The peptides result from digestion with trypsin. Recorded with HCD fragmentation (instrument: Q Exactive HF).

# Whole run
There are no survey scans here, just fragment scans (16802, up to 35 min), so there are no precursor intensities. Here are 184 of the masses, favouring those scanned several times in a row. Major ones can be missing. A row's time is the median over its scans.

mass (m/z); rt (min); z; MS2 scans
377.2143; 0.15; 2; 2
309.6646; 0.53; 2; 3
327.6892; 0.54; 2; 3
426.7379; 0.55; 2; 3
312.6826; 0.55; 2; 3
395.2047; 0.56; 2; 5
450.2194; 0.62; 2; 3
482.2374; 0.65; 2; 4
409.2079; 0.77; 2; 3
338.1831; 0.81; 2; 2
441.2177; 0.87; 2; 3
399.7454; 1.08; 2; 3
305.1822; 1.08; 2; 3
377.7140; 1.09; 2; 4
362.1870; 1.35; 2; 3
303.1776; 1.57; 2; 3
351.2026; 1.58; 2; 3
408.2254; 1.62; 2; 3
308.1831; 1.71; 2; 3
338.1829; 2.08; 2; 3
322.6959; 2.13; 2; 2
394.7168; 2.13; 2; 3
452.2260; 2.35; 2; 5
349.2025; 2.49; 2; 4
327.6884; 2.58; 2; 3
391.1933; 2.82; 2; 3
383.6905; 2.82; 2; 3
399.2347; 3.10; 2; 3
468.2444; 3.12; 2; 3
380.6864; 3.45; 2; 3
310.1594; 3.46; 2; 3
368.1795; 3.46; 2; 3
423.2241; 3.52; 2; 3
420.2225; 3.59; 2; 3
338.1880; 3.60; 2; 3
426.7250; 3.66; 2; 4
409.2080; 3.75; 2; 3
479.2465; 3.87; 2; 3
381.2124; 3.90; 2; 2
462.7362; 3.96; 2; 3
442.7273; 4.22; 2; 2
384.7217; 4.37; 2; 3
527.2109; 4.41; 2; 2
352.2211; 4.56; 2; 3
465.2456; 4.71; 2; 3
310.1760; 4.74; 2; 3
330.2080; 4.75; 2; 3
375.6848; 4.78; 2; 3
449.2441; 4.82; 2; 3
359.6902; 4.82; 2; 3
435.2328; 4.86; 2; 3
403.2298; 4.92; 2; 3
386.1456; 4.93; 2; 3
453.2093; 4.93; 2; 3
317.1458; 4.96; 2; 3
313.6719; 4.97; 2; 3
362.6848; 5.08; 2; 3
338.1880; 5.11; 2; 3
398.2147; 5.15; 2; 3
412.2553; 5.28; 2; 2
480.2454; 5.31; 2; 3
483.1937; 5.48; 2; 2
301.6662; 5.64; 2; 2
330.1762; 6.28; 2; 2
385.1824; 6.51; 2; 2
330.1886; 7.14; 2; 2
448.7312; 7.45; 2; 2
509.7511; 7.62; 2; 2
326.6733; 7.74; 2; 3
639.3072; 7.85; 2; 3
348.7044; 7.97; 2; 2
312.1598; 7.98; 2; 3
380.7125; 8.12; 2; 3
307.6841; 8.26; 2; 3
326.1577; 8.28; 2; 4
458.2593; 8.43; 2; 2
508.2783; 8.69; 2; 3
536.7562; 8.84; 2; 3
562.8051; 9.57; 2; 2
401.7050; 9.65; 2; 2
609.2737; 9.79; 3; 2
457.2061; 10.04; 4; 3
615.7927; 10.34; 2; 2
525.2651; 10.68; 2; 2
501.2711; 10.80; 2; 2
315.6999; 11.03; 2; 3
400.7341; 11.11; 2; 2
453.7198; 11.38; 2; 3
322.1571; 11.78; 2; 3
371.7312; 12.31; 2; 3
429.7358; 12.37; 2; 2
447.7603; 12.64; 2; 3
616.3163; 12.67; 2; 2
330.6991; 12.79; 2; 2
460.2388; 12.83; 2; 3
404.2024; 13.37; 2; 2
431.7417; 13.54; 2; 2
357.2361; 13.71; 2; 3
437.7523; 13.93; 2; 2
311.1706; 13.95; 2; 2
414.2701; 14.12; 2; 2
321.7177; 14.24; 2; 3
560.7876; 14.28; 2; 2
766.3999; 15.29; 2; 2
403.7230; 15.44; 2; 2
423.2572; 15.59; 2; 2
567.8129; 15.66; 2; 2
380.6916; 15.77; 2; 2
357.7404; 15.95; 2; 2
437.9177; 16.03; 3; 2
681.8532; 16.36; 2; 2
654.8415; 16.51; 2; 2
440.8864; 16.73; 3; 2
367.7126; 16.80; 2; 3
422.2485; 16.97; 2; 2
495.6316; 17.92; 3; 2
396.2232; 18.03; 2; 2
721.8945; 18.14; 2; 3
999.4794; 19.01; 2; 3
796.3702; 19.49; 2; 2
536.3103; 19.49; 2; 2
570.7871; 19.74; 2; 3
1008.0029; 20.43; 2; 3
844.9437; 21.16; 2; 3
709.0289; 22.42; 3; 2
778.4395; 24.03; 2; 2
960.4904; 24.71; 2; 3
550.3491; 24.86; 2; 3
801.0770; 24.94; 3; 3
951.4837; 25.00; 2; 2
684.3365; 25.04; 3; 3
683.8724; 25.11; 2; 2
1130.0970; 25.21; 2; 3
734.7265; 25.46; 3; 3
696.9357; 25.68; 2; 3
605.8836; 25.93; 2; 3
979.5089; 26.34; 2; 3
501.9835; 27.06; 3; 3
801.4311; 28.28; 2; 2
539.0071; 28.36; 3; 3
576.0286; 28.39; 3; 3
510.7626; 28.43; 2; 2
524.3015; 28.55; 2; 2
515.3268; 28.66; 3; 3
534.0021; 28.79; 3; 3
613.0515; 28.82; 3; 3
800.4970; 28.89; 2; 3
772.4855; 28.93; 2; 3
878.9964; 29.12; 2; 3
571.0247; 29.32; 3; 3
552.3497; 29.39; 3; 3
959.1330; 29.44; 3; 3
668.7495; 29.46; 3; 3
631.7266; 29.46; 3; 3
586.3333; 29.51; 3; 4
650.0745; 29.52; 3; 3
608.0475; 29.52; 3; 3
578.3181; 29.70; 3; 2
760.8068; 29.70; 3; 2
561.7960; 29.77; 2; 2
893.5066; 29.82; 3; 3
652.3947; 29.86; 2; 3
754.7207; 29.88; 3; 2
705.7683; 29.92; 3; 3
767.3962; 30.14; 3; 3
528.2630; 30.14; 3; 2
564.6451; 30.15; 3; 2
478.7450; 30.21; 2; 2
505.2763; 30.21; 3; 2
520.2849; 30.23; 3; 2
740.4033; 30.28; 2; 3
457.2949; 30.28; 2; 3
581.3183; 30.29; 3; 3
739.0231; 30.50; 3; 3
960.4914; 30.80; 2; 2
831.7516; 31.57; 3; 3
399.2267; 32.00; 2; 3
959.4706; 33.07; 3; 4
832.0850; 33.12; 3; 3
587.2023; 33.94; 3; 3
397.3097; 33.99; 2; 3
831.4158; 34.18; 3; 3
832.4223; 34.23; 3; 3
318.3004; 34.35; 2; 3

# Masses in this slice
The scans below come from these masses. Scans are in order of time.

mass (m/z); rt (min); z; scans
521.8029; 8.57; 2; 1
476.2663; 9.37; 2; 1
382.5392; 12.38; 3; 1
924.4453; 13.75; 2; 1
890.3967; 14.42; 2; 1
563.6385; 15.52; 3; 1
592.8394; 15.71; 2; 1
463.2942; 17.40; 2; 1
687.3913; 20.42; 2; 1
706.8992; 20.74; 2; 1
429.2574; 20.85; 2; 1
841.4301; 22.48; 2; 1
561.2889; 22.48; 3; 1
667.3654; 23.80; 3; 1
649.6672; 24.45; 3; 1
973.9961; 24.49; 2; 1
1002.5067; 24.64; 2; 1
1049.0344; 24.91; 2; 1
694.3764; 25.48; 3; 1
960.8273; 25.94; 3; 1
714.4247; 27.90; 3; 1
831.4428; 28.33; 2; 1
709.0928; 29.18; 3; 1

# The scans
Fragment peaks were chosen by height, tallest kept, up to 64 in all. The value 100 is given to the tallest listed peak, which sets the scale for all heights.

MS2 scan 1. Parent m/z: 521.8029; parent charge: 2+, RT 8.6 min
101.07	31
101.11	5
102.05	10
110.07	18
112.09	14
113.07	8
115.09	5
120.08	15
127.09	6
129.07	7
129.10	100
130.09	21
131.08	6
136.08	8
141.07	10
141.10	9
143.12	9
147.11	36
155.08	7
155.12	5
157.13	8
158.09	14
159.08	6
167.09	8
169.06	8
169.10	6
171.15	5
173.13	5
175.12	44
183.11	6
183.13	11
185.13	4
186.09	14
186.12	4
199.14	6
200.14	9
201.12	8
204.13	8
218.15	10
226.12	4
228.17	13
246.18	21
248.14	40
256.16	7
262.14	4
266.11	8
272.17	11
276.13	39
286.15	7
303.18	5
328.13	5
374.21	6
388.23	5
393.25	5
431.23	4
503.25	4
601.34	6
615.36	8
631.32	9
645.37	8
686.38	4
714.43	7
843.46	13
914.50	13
Labelled peaks: [(101.07, "Q immonium"), (101.11, "a1"), (102.05, "E immonium"), (112.09, "R-NH3 immonium"), (158.09, "y1-NH3"), (175.12, "y1"), (183.11, "b2-NH3"), (200.14, "b2"), (286.15, "y2-NH3"), (303.18, "y2"), (431.23, "y3"), (615.36, "y5"), (714.43, "y6"), (843.46, "y7"), (914.50, "y8")]
Peptide candidates:
  KAEVALQQR - 99%

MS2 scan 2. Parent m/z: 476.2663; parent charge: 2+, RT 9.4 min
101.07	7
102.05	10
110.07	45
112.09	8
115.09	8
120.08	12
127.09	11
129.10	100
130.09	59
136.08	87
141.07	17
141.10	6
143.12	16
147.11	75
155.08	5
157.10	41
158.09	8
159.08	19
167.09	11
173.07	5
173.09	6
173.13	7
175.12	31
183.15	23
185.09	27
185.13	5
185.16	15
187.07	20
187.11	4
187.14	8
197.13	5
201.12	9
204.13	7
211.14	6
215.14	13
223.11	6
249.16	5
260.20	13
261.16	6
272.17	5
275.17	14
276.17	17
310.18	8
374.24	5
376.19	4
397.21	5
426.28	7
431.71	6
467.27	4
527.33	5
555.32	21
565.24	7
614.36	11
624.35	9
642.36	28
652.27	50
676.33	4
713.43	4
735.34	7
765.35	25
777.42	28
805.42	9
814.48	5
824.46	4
Labelled peaks: [(102.05, "E immonium"), (112.09, "R-NH3 immonium"), (129.10, "y1-H2O"), (130.09, "y1-NH3"), (136.08, "Y immonium"), (147.11, "y1"), (310.18, "y2"), (397.21, "y3"), (426.28, "b3"), (527.33, "a4"), (555.32, "b4"), (614.36, "a5"), (624.35, "b5-H2O"), (642.36, "b5"), (777.42, "a6"), (805.42, "b6")]
Peptide candidates:
  (+57.02)-RLVESYK - 35%

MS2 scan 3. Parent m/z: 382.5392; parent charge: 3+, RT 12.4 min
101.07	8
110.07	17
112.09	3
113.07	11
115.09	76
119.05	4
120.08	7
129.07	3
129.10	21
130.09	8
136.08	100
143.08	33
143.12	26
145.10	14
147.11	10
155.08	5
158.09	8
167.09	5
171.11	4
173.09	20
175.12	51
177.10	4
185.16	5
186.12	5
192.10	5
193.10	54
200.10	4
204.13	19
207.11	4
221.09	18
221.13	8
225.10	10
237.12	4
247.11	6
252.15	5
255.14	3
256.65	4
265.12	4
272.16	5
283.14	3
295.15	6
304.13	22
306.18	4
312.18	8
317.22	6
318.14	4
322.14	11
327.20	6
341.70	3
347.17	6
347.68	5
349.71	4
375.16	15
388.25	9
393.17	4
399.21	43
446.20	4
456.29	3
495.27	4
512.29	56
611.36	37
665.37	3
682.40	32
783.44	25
Labelled peaks: [(101.07, "AG-CO internal"), (110.07, "H immonium"), (112.09, "R-NH3 immonium"), (115.09, "a2"), (129.07, "AG internal"), (136.08, "Y immonium"), (143.08, "b2"), (143.12, "AV-CO internal"), (145.10, "TA-CO internal"), (155.08, "TA-H2O internal"), (158.09, "y1-NH3"), (171.11, "AV internal"), (173.09, "TA internal"), (175.12, "y1"), (193.10, "GY-CO internal"), (200.10, "b3"), (221.09, "GY internal"), (225.10, "SH internal"), (237.12, "YT-CO internal"), (247.11, "YT-H2O internal"), (256.65, "y4^2"), (265.12, "YT internal"), (272.16, "TAV internal"), (295.15, "y2-NH3"), (304.13, "GYT-H2O internal"), (306.18, "y5^2"), (312.18, "y2"), (322.14, "GYT internal"), (341.70, "y6^2"), (393.17, "AGYT internal"), (399.21, "y3"), (495.27, "y4-NH3"), (512.29, "y4"), (611.36, "y5"), (665.37, "y6-NH3"), (682.40, "y6"), (783.44, "y7")]
Peptide candidates:
  AAGYTAVISHR - 99%

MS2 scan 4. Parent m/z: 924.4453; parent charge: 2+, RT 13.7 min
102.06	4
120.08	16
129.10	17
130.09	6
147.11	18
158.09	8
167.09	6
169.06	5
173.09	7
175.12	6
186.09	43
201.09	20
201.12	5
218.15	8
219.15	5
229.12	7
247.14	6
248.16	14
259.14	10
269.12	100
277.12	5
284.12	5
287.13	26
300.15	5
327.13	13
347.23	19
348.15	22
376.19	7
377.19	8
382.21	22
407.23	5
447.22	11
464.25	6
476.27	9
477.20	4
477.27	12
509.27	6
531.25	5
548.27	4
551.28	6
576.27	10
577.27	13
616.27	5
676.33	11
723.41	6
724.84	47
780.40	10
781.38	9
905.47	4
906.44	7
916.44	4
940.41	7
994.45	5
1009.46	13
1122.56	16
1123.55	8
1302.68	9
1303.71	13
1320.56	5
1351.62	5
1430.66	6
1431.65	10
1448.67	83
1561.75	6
Labelled peaks: [(129.10, "y1-H2O"), (130.09, "y1-NH3"), (147.11, "y1"), (158.09, "a2"), (169.06, "b2-NH3"), (173.09, "AT internal"), (186.09, "b2"), (201.12, "y2-NH3"), (218.15, "y2"), (229.12, "DI internal"), (259.14, "a3"), (269.12, "b3-H2O"), (287.13, "b3"), (327.13, "PGGD internal"), (382.21, "b4-H2O"), (509.27, "y5"), (724.84, "y15^2"), (780.40, "y7"), (781.38, "y16^2"), (1009.46, "y10"), (1122.56, "y11"), (1351.62, "y14"), (1430.66, "y15-H2O"), (1431.65, "y15-NH3"), (1448.67, "y15"), (1561.75, "y16")]
Peptide candidates:
  NATLPGGDIGGDRDGYAAK - 99%

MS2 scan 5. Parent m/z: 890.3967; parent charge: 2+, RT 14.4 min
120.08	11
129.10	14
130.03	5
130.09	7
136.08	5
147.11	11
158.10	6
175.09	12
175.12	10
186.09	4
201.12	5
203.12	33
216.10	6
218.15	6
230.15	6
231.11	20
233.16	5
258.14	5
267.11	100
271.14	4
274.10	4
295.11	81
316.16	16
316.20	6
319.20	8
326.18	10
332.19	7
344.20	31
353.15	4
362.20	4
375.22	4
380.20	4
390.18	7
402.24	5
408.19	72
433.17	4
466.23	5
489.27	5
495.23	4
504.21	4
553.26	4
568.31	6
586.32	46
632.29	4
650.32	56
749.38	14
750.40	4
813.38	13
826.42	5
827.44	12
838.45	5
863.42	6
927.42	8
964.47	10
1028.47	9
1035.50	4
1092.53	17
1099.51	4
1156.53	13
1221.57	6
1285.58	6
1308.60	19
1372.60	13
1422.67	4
Labelled peaks: [(120.08, "F immonium"), (129.10, "y1-H2O"), (130.09, "y1-NH3"), (136.08, "Y immonium"), (147.11, "y1"), (201.12, "y2-NH3"), (216.10, "TN internal"), (218.15, "y2"), (231.11, "b2-CH4SO"), (267.11, "a2"), (274.10, "SEG internal"), (295.11, "b2"), (319.20, "y3"), (344.20, "b3-CH4SO"), (380.20, "a3"), (390.18, "b3-H2O"), (408.19, "b3"), (433.17, "PSM(+15.99)T internal"), (466.23, "y4"), (495.23, "b4"), (504.21, "PSM(+15.99)TA internal"), (553.26, "y5"), (586.32, "y6-CH4SO"), (650.32, "y6"), (749.38, "y7-CH4SO"), (813.38, "y7"), (863.42, "y8-CH4SO"), (927.42, "y8"), (964.47, "y9-CH4SO"), (1028.47, "y9"), (1035.50, "y10-CH4SO"), (1092.53, "y11-CH4SO"), (1099.51, "y10"), (1156.53, "y11"), (1221.57, "y12-CH4SO"), (1285.58, "y12"), (1308.60, "y13-CH4SO"), (1372.60, "y13")]
Peptide candidates:
  M(+15.99)FISEGATNYPSM(+15.99)TAK - 99%

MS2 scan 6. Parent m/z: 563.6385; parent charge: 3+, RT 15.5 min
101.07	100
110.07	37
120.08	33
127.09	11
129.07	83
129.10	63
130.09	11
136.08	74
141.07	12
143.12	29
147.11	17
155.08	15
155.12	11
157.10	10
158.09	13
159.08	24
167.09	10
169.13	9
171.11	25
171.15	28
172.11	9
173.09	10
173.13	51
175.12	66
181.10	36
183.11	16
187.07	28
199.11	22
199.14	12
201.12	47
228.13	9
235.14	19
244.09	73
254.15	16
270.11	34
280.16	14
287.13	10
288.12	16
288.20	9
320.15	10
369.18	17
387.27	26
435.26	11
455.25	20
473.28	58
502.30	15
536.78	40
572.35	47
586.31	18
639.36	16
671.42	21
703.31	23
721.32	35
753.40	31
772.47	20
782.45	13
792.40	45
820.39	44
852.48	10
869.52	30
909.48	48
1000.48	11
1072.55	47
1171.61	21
Labelled peaks: [(136.08, "Y immonium"), (158.09, "y1-NH3"), (175.12, "y1"), (228.13, "VGA internal"), (270.11, "EAS-H2O internal"), (288.12, "EAS internal"), (435.26, "y9^2"), (473.28, "y5"), (572.35, "y6"), (671.42, "y7"), (703.31, "b6-H2O"), (721.32, "b6"), (772.47, "y8"), (792.40, "a7"), (820.39, "b7"), (869.52, "y9"), (1000.48, "b9-H2O")]
Peptide candidates:
  NRYEASVPTVVGAVAR - 90%
Looks chimeric with: GADATVVYGVNHDVLR/3 at m/z 562.62, with b2 129.07, b3 244.09, y2 288.20, y3 387.27, y4 502.30, y5 639.36, y6 753.40, y8 909.48, y9 1072.55, y10 1171.61

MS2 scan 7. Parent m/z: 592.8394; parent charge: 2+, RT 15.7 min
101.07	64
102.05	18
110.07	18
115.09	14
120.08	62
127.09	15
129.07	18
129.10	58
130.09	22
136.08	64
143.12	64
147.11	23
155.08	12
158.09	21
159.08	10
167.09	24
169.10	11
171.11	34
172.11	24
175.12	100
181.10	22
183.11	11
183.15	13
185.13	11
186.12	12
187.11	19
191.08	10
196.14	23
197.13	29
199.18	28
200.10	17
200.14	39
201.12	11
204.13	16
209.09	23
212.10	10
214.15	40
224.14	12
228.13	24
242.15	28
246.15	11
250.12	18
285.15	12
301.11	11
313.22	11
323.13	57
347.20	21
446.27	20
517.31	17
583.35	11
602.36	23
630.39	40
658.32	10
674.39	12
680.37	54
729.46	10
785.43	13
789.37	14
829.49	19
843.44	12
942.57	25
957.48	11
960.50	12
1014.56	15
Labelled peaks: [(143.12, "a2"), (158.09, "y1-NH3"), (171.11, "b2"), (175.12, "y1"), (200.14, "a3"), (228.13, "b3"), (242.15, "LGA internal"), (246.15, "y2"), (517.31, "y5"), (630.39, "y6"), (729.46, "y7"), (1014.56, "y10")]
Peptide candidates:
  VAGNNVLTLGAR - 99%

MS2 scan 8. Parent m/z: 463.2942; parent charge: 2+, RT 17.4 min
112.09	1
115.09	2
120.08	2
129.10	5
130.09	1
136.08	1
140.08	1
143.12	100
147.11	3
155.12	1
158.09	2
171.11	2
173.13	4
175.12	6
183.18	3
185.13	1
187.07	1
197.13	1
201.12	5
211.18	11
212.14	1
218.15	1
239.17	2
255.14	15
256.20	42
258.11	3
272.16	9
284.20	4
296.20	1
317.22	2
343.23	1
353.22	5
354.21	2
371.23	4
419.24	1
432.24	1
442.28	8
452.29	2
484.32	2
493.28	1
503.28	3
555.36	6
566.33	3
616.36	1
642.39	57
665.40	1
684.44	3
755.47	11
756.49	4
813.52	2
Labelled peaks: [(112.09, "R-NH3 immonium"), (143.12, "a1"), (158.09, "y1-NH3"), (171.11, "b1"), (173.13, "IS-CO internal"), (175.12, "y1"), (185.13, "IA internal"), (197.13, "VP internal"), (201.12, "IS internal"), (255.14, "y2-NH3"), (256.20, "a2"), (284.20, "b2"), (343.23, "a3"), (353.22, "b3-H2O"), (354.21, "y3-NH3"), (442.28, "y4"), (642.39, "y6"), (755.47, "y7")]
Peptide candidates:
  (+57.02)-LISIAVPR - 90%

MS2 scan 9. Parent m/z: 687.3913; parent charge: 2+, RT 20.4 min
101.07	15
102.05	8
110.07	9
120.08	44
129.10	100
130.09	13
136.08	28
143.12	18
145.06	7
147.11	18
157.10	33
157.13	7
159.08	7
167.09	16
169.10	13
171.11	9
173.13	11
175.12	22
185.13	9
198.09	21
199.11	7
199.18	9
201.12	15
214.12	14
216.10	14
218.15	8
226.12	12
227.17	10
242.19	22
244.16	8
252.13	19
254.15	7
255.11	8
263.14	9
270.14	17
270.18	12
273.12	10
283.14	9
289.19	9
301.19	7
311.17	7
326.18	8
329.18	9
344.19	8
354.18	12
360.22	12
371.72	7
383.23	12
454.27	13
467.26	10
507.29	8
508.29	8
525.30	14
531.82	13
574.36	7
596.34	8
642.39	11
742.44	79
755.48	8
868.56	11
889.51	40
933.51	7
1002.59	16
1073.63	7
Labelled peaks: [(120.08, "F immonium"), (129.10, "a2"), (130.09, "y1-NH3"), (145.06, "GS internal"), (147.11, "y1"), (157.10, "b2"), (157.13, "AL-CO internal"), (159.08, "SA internal"), (169.10, "PA internal"), (185.13, "AL internal"), (198.09, "GSA-H2O internal"), (201.12, "y2-NH3"), (214.12, "b3"), (216.10, "GSA internal"), (218.15, "y2"), (252.13, "PAT-H2O internal"), (270.14, "PAT internal"), (283.14, "b4-H2O"), (289.19, "y3"), (329.18, "GSAL internal"), (354.18, "b5-H2O"), (360.22, "y4"), (371.72, "y8^2"), (383.23, "PATL internal"), (454.27, "PATLA internal"), (467.26, "b6-H2O"), (525.30, "PATLAA internal"), (574.36, "y6"), (742.44, "y8"), (889.51, "y9"), (1002.59, "y10"), (1073.63, "y11")]
Peptide candidates:
  GVGSALFPATLAAAK - 99%

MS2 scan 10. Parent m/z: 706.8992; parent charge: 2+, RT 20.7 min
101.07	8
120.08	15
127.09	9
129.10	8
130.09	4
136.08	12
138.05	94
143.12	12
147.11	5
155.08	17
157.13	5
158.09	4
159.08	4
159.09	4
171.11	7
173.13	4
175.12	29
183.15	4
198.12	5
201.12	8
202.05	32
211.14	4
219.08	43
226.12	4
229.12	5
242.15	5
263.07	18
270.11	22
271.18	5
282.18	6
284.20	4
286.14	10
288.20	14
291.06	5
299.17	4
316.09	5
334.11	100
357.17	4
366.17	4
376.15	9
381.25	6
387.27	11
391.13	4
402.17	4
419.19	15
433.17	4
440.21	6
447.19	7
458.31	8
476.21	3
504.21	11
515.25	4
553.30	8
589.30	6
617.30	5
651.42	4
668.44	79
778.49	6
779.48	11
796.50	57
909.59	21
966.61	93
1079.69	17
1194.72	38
Labelled peaks: [(101.07, "Q immonium"), (143.12, "LG-CO internal"), (155.08, "b2-CH4SO"), (158.09, "y1-NH3"), (171.11, "LG internal"), (175.12, "y1"), (183.15, "PL-CO internal"), (198.12, "QP-CO internal"), (201.12, "DL-CO internal"), (211.14, "PL internal"), (219.08, "b2"), (226.12, "QP internal"), (229.12, "DL internal"), (242.15, "IQ internal"), (263.07, "M(+15.99)D internal"), (270.11, "b3-CH4SO"), (271.18, "y2-NH3"), (282.18, "PLA internal"), (284.20, "LGI internal"), (286.14, "DLG internal"), (288.20, "y2"), (299.17, "GIQ internal"), (316.09, "b3-H2O"), (334.11, "b3"), (376.15, "M(+15.99)DL internal"), (381.25, "PLAV internal"), (387.27, "y3"), (419.19, "a4"), (433.17, "M(+15.99)DLG internal"), (440.21, "b5-CH4SO"), (447.19, "b4"), (458.31, "y4"), (476.21, "a5"), (504.21, "b5"), (553.30, "b6-CH4SO"), (589.30, "a6"), (617.30, "b6"), (651.42, "y6-NH3"), (668.44, "y6"), (779.48, "y7-NH3"), (796.50, "y7"), (909.59, "y8"), (966.61, "y9"), (1079.69, "y10"), (1194.72, "y11")]
Peptide candidates:
  AM(+15.99)DLGIQPLAVIR - 99%

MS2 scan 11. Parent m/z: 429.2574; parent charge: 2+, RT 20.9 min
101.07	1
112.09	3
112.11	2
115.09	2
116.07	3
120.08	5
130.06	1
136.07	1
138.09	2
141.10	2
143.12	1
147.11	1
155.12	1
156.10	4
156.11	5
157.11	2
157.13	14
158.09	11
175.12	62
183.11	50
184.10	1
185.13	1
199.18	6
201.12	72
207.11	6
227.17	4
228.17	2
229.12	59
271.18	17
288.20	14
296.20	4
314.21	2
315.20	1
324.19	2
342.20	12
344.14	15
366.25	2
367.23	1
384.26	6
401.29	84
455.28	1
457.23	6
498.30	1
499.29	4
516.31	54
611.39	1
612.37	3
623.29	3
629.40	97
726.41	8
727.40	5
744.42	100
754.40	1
Labelled peaks: [(112.09, "R-NH3 immonium"), (157.11, "y1-H2O"), (158.09, "y1-NH3"), (175.12, "y1"), (199.18, "LL-CO internal"), (201.12, "a2"), (227.17, "LL internal"), (229.12, "b2"), (271.18, "y2-NH3"), (288.20, "y2"), (314.21, "a3"), (315.20, "y5^2"), (324.19, "b3-H2O"), (342.20, "b3"), (344.14, "DLD internal"), (384.26, "y3-NH3"), (401.29, "y3"), (455.28, "LDLL internal"), (457.23, "b4"), (498.30, "y4-H2O"), (499.29, "y4-NH3"), (516.31, "y4"), (611.39, "y5-H2O"), (612.37, "y5-NH3"), (629.40, "y5"), (726.41, "y6-H2O"), (744.42, "y6")]
Peptide candidates:
  LDLDLLR - 98%

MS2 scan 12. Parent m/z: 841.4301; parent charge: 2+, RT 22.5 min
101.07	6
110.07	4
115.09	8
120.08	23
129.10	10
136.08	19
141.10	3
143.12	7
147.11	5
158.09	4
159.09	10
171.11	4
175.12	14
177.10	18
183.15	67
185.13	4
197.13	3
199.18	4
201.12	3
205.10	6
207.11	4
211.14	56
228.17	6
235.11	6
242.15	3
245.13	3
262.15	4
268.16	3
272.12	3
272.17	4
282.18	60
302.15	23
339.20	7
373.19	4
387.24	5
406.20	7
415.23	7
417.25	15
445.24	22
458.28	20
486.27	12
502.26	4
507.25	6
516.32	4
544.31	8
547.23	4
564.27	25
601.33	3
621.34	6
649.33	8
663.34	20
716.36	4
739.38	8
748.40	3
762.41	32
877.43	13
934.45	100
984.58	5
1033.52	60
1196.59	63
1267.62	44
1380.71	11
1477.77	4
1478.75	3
Labelled peaks: [(120.08, "F immonium"), (136.08, "Y immonium"), (158.09, "y1-NH3"), (175.12, "y1"), (177.10, "a2"), (183.15, "PL-CO internal"), (185.13, "LA internal"), (205.10, "b2"), (207.11, "AY-CO internal"), (211.14, "PL internal"), (235.11, "AY internal"), (245.13, "y2-NH3"), (262.15, "y2"), (272.12, "VGD internal"), (282.18, "PLA internal"), (302.15, "b3"), (387.24, "a4"), (406.20, "y4"), (415.23, "b4"), (445.24, "PLAY internal"), (458.28, "a5"), (486.27, "b5"), (507.25, "y5"), (544.31, "PLAYV internal"), (564.27, "y6"), (601.33, "PLAYVG internal"), (621.34, "a6"), (649.33, "b6"), (663.34, "y7"), (739.38, "y15^2"), (748.40, "b7"), (762.41, "y8"), (877.43, "y9"), (934.45, "y10"), (1033.52, "y11"), (1196.59, "y12"), (1267.62, "y13"), (1380.71, "y14"), (1477.77, "y15")]
Peptide candidates:
  GFPLAYVGDVVGTGSSR - 99%

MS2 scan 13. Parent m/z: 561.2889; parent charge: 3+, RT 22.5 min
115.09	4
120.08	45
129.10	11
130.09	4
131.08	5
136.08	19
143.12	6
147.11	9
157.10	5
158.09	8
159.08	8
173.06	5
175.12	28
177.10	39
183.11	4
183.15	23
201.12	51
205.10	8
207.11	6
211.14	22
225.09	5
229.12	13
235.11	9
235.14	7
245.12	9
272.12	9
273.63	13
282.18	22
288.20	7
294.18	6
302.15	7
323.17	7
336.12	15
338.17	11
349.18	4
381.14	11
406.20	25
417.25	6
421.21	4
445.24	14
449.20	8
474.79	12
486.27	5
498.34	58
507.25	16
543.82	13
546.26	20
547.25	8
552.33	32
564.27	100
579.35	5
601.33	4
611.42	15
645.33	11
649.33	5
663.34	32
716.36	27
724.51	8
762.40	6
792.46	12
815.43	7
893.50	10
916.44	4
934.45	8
Same neutral mass as scan 12, at another charge and at about the same time. Recurring here: scan 12's b6, y1, y4, y5, y6, y7, y8 and y10.
Labelled peaks: [(120.08, "F immonium"), (129.10, "VG-CO internal"), (131.08, "GT-CO internal"), (136.08, "Y immonium"), (157.10, "VG internal"), (158.09, "y1-NH3"), (159.08, "GT internal"), (173.06, "GD internal"), (175.12, "y1"), (177.10, "a2"), (183.15, "PL-CO internal"), (205.10, "b2"), (207.11, "AY-CO internal"), (211.14, "PL internal"), (235.11, "AY internal"), (245.12, "y2-NH3"), (272.12, "VGD internal"), (273.63, "y6-H2O^2"), (282.18, "PLA internal"), (302.15, "b3"), (323.17, "y7-H2O^2"), (349.18, "y3"), (406.20, "y4"), (445.24, "PLAY internal"), (486.27, "b5"), (507.25, "y5"), (546.26, "y6-H2O"), (564.27, "y6"), (601.33, "PLAYVG internal"), (645.33, "y7-H2O"), (649.33, "b6"), (663.34, "y7"), (762.40, "y8"), (916.44, "y10-H2O"), (934.45, "y10")]
Peptide candidates:
  GFPLAYVGDVVGTGSSR - 99%

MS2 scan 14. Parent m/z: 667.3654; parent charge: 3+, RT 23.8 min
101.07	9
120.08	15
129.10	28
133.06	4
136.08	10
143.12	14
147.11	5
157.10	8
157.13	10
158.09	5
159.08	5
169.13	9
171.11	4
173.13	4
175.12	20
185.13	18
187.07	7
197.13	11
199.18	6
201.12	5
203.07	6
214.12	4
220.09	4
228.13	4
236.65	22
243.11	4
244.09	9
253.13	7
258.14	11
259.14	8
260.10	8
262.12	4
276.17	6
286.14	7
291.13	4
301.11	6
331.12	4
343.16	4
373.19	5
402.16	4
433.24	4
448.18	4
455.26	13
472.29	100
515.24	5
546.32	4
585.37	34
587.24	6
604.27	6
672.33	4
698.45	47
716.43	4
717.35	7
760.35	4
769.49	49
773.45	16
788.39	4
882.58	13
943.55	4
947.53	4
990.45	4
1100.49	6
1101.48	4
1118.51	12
Labelled peaks: [(101.07, "Q immonium"), (120.08, "F immonium"), (129.10, "a2"), (157.10, "b2"), (157.13, "LA-CO internal"), (158.09, "y1-NH3"), (159.08, "AS internal"), (169.13, "PV-CO internal"), (173.13, "VT-CO internal"), (175.12, "y1"), (185.13, "LA internal"), (187.07, "GE internal"), (197.13, "PV internal"), (201.12, "VT internal"), (203.07, "SD internal"), (214.12, "b3"), (228.13, "y4-NH3^2"), (236.65, "y4^2"), (244.09, "EN internal"), (259.14, "y2-NH3"), (262.12, "NF internal"), (276.17, "y2"), (286.14, "VGE internal"), (301.11, "GEN internal"), (331.12, "SDQ internal"), (343.16, "b4"), (402.16, "ASDQ internal"), (448.18, "GENF internal"), (455.26, "y4-NH3"), (472.29, "y4"), (585.37, "y5"), (587.24, "b6-NH3"), (604.27, "b6"), (698.45, "y6"), (717.35, "b7"), (769.49, "y7"), (788.39, "b8"), (882.58, "y8"), (990.45, "b10"), (1100.49, "b11-H2O"), (1101.48, "b11-NH3"), (1118.51, "b11")]
Peptide candidates:
  GVGENFLASDQLALLPVTR - 50%
  GVGENFIASDQLALLPVTR - 50%
These differ only by I and L, which have the same mass.

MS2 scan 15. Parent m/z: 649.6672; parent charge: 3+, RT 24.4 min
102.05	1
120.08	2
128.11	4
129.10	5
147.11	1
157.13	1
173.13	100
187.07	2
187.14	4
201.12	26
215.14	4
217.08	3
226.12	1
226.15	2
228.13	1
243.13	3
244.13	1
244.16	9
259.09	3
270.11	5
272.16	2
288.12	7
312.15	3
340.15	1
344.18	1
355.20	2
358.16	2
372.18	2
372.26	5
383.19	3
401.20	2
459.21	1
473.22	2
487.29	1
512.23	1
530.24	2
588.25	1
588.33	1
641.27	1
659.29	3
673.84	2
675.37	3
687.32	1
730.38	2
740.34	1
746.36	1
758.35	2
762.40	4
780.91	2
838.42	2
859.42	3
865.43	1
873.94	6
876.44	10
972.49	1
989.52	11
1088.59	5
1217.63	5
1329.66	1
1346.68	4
Labelled peaks: [(102.05, "E immonium"), (129.10, "y1-H2O"), (147.11, "y1"), (173.13, "a2"), (187.07, "AD internal"), (187.14, "TL-CO internal"), (201.12, "b2"), (215.14, "TL internal"), (217.08, "DT internal"), (226.15, "y2-H2O"), (228.13, "LN internal"), (243.13, "LE internal"), (244.13, "DK internal"), (244.16, "y2"), (259.09, "EE internal"), (270.11, "ADT-H2O internal"), (272.16, "b3"), (288.12, "ADT internal"), (340.15, "EEV-H2O internal"), (344.18, "TLE internal"), (358.16, "EEV internal"), (372.26, "y3"), (401.20, "LADT internal"), (459.21, "DTLE internal"), (473.22, "TLEE internal"), (487.29, "y4"), (588.33, "y5"), (673.84, "y12^2"), (675.37, "y6"), (730.38, "y13^2"), (762.40, "y7"), (780.91, "y14^2"), (838.42, "y15^2"), (865.43, "y16-NH3^2"), (873.94, "y16^2"), (876.44, "y8"), (972.49, "y9-NH3"), (989.52, "y9"), (1088.59, "y10"), (1217.63, "y11"), (1346.68, "y12")]
Peptide candidates:
  SLADTLEEVLNSSTDKPK - 99%

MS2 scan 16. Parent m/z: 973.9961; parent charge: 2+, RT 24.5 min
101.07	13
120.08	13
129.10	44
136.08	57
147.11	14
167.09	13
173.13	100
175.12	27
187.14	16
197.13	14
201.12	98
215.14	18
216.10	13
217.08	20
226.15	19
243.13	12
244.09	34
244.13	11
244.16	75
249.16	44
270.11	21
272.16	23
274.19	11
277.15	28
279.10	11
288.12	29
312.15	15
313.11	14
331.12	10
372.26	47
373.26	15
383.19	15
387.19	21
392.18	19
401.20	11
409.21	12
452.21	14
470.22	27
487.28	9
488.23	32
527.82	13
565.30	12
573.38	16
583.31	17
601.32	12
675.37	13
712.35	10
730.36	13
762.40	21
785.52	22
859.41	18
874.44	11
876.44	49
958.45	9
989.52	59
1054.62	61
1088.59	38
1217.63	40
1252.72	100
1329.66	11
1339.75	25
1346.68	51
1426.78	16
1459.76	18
Same neutral mass as scan 15, in a different charge state and at about the same time. Recurring here: that scan's y4, y6, y7, y8, y9, y10, y11 and y12.
Labelled peaks: [(129.10, "y1-H2O"), (147.11, "y1"), (173.13, "a2"), (187.14, "TL-CO internal"), (197.13, "TL-H2O internal"), (201.12, "b2"), (215.14, "TL internal"), (217.08, "DT internal"), (226.15, "y2-H2O"), (243.13, "LE internal"), (244.13, "DK internal"), (244.16, "y2"), (270.11, "ADT-H2O internal"), (272.16, "b3"), (288.12, "ADT internal"), (372.26, "y3"), (387.19, "b4"), (401.20, "LADT internal"), (470.22, "b5-H2O"), (487.28, "y4"), (488.23, "b5"), (583.31, "b6-H2O"), (601.32, "b6"), (675.37, "y6"), (712.35, "b7-H2O"), (730.36, "b7"), (762.40, "y7"), (859.41, "b8"), (876.44, "y8"), (989.52, "y9"), (1088.59, "y10"), (1217.63, "y11"), (1329.66, "y12-NH3"), (1346.68, "y12"), (1459.76, "y13")]
Peptide candidates:
  SLADTLEEVLNSSTDKPK - 99%

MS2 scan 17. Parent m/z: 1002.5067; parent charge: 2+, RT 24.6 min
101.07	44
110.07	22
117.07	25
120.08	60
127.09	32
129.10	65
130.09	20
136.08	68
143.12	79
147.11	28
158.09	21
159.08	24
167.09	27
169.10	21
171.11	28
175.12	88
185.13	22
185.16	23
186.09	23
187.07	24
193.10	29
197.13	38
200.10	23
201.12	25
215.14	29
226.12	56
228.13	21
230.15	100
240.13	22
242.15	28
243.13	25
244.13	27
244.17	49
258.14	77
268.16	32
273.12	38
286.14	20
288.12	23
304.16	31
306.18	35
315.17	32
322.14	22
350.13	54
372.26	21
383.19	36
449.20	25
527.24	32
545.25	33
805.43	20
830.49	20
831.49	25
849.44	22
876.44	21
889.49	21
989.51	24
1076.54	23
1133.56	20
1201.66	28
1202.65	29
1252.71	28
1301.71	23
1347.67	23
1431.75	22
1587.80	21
Labelled peaks: [(117.07, "a1"), (129.10, "y1-H2O"), (130.09, "y1-NH3"), (147.11, "y1"), (230.15, "a2"), (240.13, "b2-H2O"), (244.17, "y2"), (258.14, "b2"), (288.12, "ADT internal"), (315.17, "LNS internal"), (372.26, "y3"), (527.24, "b5-H2O"), (545.25, "b5"), (876.44, "y8")]
Peptide candidates:
  (+57.02)-SLADTLEEVLNSSTDKPK - 35%

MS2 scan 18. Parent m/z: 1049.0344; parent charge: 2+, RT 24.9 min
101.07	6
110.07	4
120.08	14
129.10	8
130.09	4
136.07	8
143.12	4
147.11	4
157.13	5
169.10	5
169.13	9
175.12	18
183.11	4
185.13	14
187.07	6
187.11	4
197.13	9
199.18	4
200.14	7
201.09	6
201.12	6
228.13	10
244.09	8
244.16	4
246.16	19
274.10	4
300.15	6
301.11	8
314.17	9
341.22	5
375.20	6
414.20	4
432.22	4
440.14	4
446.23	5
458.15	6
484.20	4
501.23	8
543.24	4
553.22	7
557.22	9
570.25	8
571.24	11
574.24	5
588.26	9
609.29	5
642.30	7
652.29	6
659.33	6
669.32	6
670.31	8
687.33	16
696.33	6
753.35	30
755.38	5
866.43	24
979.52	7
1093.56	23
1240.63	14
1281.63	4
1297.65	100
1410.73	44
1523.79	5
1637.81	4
Labelled peaks: [(120.08, "F immonium"), (136.07, "Y immonium"), (169.10, "b2-H2O"), (175.12, "y1"), (187.07, "GE internal"), (187.11, "b2"), (200.14, "NL-CO internal"), (201.09, "AE internal"), (228.13, "NL internal"), (244.09, "EN internal"), (246.16, "y2"), (274.10, "SGE internal"), (301.11, "GEN internal"), (341.22, "NLI internal"), (375.20, "y3"), (414.20, "GENL internal"), (432.22, "IGFN internal"), (446.23, "y4"), (557.22, "b6-NH3"), (574.24, "b6"), (609.29, "y5"), (659.33, "a7"), (669.32, "b7-H2O"), (687.33, "b7"), (696.33, "y6"), (753.35, "y7"), (866.43, "y8"), (979.52, "y9"), (1093.56, "y10"), (1240.63, "y11"), (1297.65, "y12"), (1410.73, "y13")]
Peptide candidates:
  VSSGENLIGFNILGSYAEAR - 99%

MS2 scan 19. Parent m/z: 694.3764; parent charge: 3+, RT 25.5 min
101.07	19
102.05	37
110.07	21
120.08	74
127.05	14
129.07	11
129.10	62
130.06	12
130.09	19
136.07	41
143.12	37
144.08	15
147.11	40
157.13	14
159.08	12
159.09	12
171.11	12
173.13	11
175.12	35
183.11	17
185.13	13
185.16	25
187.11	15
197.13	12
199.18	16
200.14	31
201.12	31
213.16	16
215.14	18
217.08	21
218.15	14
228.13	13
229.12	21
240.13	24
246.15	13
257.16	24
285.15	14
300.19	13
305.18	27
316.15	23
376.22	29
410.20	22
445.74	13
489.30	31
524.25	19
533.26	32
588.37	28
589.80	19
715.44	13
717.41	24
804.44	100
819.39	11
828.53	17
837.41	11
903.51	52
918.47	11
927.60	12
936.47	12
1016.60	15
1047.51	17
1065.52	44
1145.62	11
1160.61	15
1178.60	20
Labelled peaks: [(102.05, "a1"), (110.07, "H immonium"), (129.10, "y1-H2O"), (130.09, "y1-NH3"), (143.12, "AV-CO internal"), (147.11, "y1"), (157.13, "LA-CO internal"), (159.08, "AS internal"), (171.11, "AV internal"), (185.13, "LA internal"), (185.16, "IV-CO internal"), (187.11, "VS internal"), (200.14, "y2-H2O"), (201.12, "y2-NH3"), (213.16, "IV internal"), (217.08, "SE internal"), (218.15, "y2"), (229.12, "VE internal"), (240.13, "b2-H2O"), (300.19, "IVS internal"), (305.18, "y3"), (316.15, "VSE internal"), (376.22, "y4"), (410.20, "b7-H2O^2"), (489.30, "y5"), (524.25, "b9-H2O^2"), (533.26, "b9^2"), (588.37, "y6"), (589.80, "b10^2"), (717.41, "y7"), (804.44, "y8"), (819.39, "b7-H2O"), (837.41, "b7"), (903.51, "y9"), (918.47, "b8-H2O"), (936.47, "b8"), (1016.60, "y10"), (1047.51, "b9-H2O"), (1065.52, "b9"), (1145.62, "y11"), (1160.61, "b10-H2O"), (1178.60, "b10")]
Peptide candidates:
  EKIEHEAVEIVSEVLASAK - 99%

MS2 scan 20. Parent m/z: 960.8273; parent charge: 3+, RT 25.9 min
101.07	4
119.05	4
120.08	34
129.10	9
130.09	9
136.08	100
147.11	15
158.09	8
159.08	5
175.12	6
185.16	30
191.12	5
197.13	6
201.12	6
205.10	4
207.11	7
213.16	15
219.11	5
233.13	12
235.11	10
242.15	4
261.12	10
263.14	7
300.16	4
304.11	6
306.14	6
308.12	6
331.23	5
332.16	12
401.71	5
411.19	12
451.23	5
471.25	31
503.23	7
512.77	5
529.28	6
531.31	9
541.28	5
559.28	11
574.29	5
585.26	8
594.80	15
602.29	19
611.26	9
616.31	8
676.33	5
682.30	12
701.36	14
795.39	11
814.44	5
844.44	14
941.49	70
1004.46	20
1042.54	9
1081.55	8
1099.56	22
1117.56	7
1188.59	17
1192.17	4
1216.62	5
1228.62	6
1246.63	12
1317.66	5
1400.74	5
Labelled peaks: [(120.08, "F immonium"), (129.10, "y1-H2O"), (130.09, "y1-NH3"), (136.08, "Y immonium"), (147.11, "y1"), (159.08, "GT internal"), (185.16, "a2"), (191.12, "AF-CO internal"), (201.12, "VT internal"), (205.10, "FG internal"), (207.11, "YA-CO internal"), (213.16, "b2"), (219.11, "AF internal"), (233.13, "PY-CO internal"), (235.11, "YA internal"), (261.12, "PY internal"), (300.16, "DIA internal"), (304.11, "TSD internal"), (306.14, "AYA internal"), (331.23, "y3"), (332.16, "PYA internal"), (411.19, "PPTD internal"), (471.25, "y9^2"), (503.23, "PYAGN internal"), (512.77, "y10-H2O^2"), (531.31, "y5"), (541.28, "y11-H2O^2"), (602.29, "PYAGNV internal"), (611.26, "PPTDAE internal"), (814.44, "b8"), (844.44, "y8"), (941.49, "y9"), (1042.54, "y10"), (1081.55, "y11-H2O"), (1099.56, "y11"), (1216.62, "b12"), (1228.62, "y12-H2O"), (1246.63, "y12"), (1317.66, "y13"), (1400.74, "b14")]
Peptide candidates:
  VIPYAGNVVTSDIAYAFGTPPTDAEAIK - 90%

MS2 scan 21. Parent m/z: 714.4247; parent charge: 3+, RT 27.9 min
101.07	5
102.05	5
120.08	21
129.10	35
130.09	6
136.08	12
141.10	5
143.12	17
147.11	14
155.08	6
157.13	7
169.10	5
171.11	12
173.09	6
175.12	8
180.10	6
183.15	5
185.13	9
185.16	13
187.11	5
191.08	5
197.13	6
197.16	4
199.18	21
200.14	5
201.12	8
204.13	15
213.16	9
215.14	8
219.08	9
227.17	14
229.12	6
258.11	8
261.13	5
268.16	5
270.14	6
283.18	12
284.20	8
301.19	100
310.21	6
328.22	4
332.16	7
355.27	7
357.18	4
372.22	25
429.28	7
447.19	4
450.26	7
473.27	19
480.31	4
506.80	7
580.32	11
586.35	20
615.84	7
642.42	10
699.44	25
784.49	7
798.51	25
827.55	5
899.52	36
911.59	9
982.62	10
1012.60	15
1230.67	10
Labelled peaks: [(129.10, "y1-H2O"), (130.09, "y1-NH3"), (141.10, "AP-CO internal"), (143.12, "VA-CO internal"), (147.11, "y1"), (155.08, "PG internal"), (157.13, "AL-CO internal"), (169.10, "AP internal"), (171.11, "VA internal"), (173.09, "TA internal"), (185.13, "AL internal"), (185.16, "LV-CO internal"), (187.11, "y2-NH3"), (191.08, "M(+15.99)A-CO internal"), (197.13, "IT-H2O internal"), (199.18, "II-CO internal"), (201.12, "DI-CO internal"), (204.13, "y2"), (213.16, "LV internal"), (215.14, "IT internal"), (219.08, "M(+15.99)A internal"), (227.17, "II internal"), (229.12, "DI internal"), (258.11, "AAD internal"), (261.13, "IM(+15.99) internal"), (270.14, "TAP internal"), (283.18, "y3-H2O"), (284.20, "ALV internal"), (301.19, "y3"), (310.21, "IIT-H2O internal"), (328.22, "IIT internal"), (332.16, "IM(+15.99)A internal"), (355.27, "b3"), (357.18, "VAAD internal"), (372.22, "y4"), (447.19, "ADIM(+15.99) internal"), (450.26, "b9^2"), (473.27, "y5"), (506.80, "b10^2"), (580.32, "b11^2"), (586.35, "y6"), (615.84, "b12^2"), (642.42, "b6"), (699.44, "y7"), (784.49, "b8"), (798.51, "y8"), (899.52, "b9"), (911.59, "y9"), (982.62, "y10"), (1012.60, "b10"), (1230.67, "b12")]
Peptide candidates:
  KIITSVAADIM(+15.99)ALVLLTAPGK - 99%

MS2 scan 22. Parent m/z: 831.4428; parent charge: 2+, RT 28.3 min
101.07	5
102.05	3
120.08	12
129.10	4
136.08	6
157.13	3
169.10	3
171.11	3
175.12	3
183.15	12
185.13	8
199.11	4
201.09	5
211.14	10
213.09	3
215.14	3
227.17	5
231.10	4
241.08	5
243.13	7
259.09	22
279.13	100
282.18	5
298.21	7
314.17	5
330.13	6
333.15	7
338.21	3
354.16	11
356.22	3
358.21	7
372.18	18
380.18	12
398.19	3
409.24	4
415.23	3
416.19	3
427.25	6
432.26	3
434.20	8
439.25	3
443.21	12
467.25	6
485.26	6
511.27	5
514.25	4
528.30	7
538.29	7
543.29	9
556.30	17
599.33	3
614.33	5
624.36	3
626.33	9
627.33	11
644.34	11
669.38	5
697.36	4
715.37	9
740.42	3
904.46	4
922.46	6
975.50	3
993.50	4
Labelled peaks: [(101.07, "Q immonium"), (102.05, "a1"), (120.08, "F immonium"), (136.08, "Y immonium"), (157.13, "LA-CO internal"), (169.10, "AP internal"), (171.11, "TP-CO internal"), (183.15, "PI-CO internal"), (185.13, "LA internal"), (199.11, "TP internal"), (211.14, "PI internal"), (215.14, "EL-CO internal"), (227.17, "LL internal"), (231.10, "a2"), (241.08, "b2-H2O"), (243.13, "EL internal"), (259.09, "b2"), (279.13, "y2"), (282.18, "IAP internal"), (298.21, "LLA internal"), (333.15, "FGQ internal"), (338.21, "ELL-H2O internal"), (354.16, "b3-H2O"), (356.22, "ELL internal"), (358.21, "PIF internal"), (372.18, "b3"), (380.18, "y3"), (427.25, "ELLA internal"), (434.20, "FGQT internal"), (467.25, "b4-H2O"), (485.26, "b4"), (528.30, "a5"), (538.29, "b5-H2O"), (543.29, "PIFGQ internal"), (556.30, "b5"), (644.34, "PIFGQT internal"), (669.38, "b6"), (740.42, "b7"), (904.46, "y8-H2O"), (922.46, "y8"), (975.50, "y9-H2O"), (993.50, "y9")]
Peptide candidates:
  EELLAIAPIFGQTPY - 99%

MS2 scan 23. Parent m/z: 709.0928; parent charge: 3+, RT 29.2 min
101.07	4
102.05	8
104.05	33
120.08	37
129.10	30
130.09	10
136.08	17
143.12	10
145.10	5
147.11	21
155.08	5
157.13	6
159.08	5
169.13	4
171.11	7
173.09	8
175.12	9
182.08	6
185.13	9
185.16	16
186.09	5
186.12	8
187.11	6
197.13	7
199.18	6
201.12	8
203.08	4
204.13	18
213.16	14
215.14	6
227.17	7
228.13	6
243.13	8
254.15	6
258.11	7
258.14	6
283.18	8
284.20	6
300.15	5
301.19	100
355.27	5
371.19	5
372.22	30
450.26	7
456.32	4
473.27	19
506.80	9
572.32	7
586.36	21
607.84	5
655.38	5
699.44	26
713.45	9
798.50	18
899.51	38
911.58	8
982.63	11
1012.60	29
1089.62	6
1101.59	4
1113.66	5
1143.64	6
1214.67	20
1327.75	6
Relative to scan 21, the neutral mass is about 16.00 Da lighter. The peaks in common include scan 21's y3, y4, y5, y6, y7, y8, y9 and y10. Shifted by that mass, divided by the ion's charge: scan 21's b11^2 to 572.32, b12 to 1214.67, b12^2 to 607.84.
Labelled peaks: [(104.05, "M immonium"), (129.10, "y1-H2O"), (130.09, "y1-NH3"), (143.12, "VA-CO internal"), (145.10, "TA-CO internal"), (147.11, "y1"), (155.08, "PG internal"), (157.13, "AL-CO internal"), (169.13, "b3-H2O^2"), (171.11, "VA internal"), (173.09, "TA internal"), (185.13, "AL internal"), (185.16, "LV-CO internal"), (186.12, "y2-H2O"), (187.11, "y2-NH3"), (197.13, "IT-H2O internal"), (199.18, "II-CO internal"), (203.08, "MA internal"), (204.13, "y2"), (213.16, "LV internal"), (215.14, "IT internal"), (227.17, "II internal"), (228.13, "y5-H2O^2"), (258.11, "AAD internal"), (258.14, "SVA internal"), (283.18, "y3-H2O"), (284.20, "ALV internal"), (300.15, "ADI internal"), (301.19, "y3"), (355.27, "b3"), (371.19, "AADI internal"), (372.22, "y4"), (450.26, "b9^2"), (456.32, "b4"), (473.27, "y5"), (506.80, "b10^2"), (572.32, "b11^2"), (586.36, "y6"), (607.84, "b12^2"), (655.38, "b13-H2O^2"), (699.44, "y7"), (713.45, "b7"), (798.50, "y8"), (899.51, "b9"), (911.58, "y9"), (982.63, "y10"), (1012.60, "b10"), (1113.66, "y11"), (1143.64, "b11"), (1214.67, "b12"), (1327.75, "b13")]
Peptide candidates:
  KIITSVAADIMALVLLTAPGK - 99%

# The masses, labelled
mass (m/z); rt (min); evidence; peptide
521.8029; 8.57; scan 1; KAEVALQQR
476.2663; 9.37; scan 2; (+57.02)-RLVESYK (only a guess)
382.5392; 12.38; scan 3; AAGYTAVISHR
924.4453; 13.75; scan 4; NATLPGGDIGGDRDGYAAK
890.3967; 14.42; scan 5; M(+15.99)FISEGATNYPSM(+15.99)TAK
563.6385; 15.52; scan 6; NRYEASVPTVVGAVAR
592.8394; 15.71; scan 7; VAGNNVLTLGAR
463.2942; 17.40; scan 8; (+57.02)-LISIAVPR
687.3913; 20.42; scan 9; GVGSALFPATLAAAK
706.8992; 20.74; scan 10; AM(+15.99)DLGIQPLAVIR
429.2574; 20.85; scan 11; LDLDLLR
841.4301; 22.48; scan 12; GFPLAYVGDVVGTGSSR
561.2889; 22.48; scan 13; GFPLAYVGDVVGTGSSR
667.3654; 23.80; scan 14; GVGENFLASDQLALLPVTR (I or L uncertain)
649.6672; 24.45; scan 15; SLADTLEEVLNSSTDKPK
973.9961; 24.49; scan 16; SLADTLEEVLNSSTDKPK
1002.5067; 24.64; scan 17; (+57.02)-SLADTLEEVLNSSTDKPK (only a guess)
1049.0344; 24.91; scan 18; VSSGENLIGFNILGSYAEAR
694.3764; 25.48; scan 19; EKIEHEAVEIVSEVLASAK
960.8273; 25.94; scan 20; VIPYAGNVVTSDIAYAFGTPPTDAEAIK
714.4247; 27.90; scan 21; KIITSVAADIM(+15.99)ALVLLTAPGK
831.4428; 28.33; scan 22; EELLAIAPIFGQTPY
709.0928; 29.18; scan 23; KIITSVAADIMALVLLTAPGK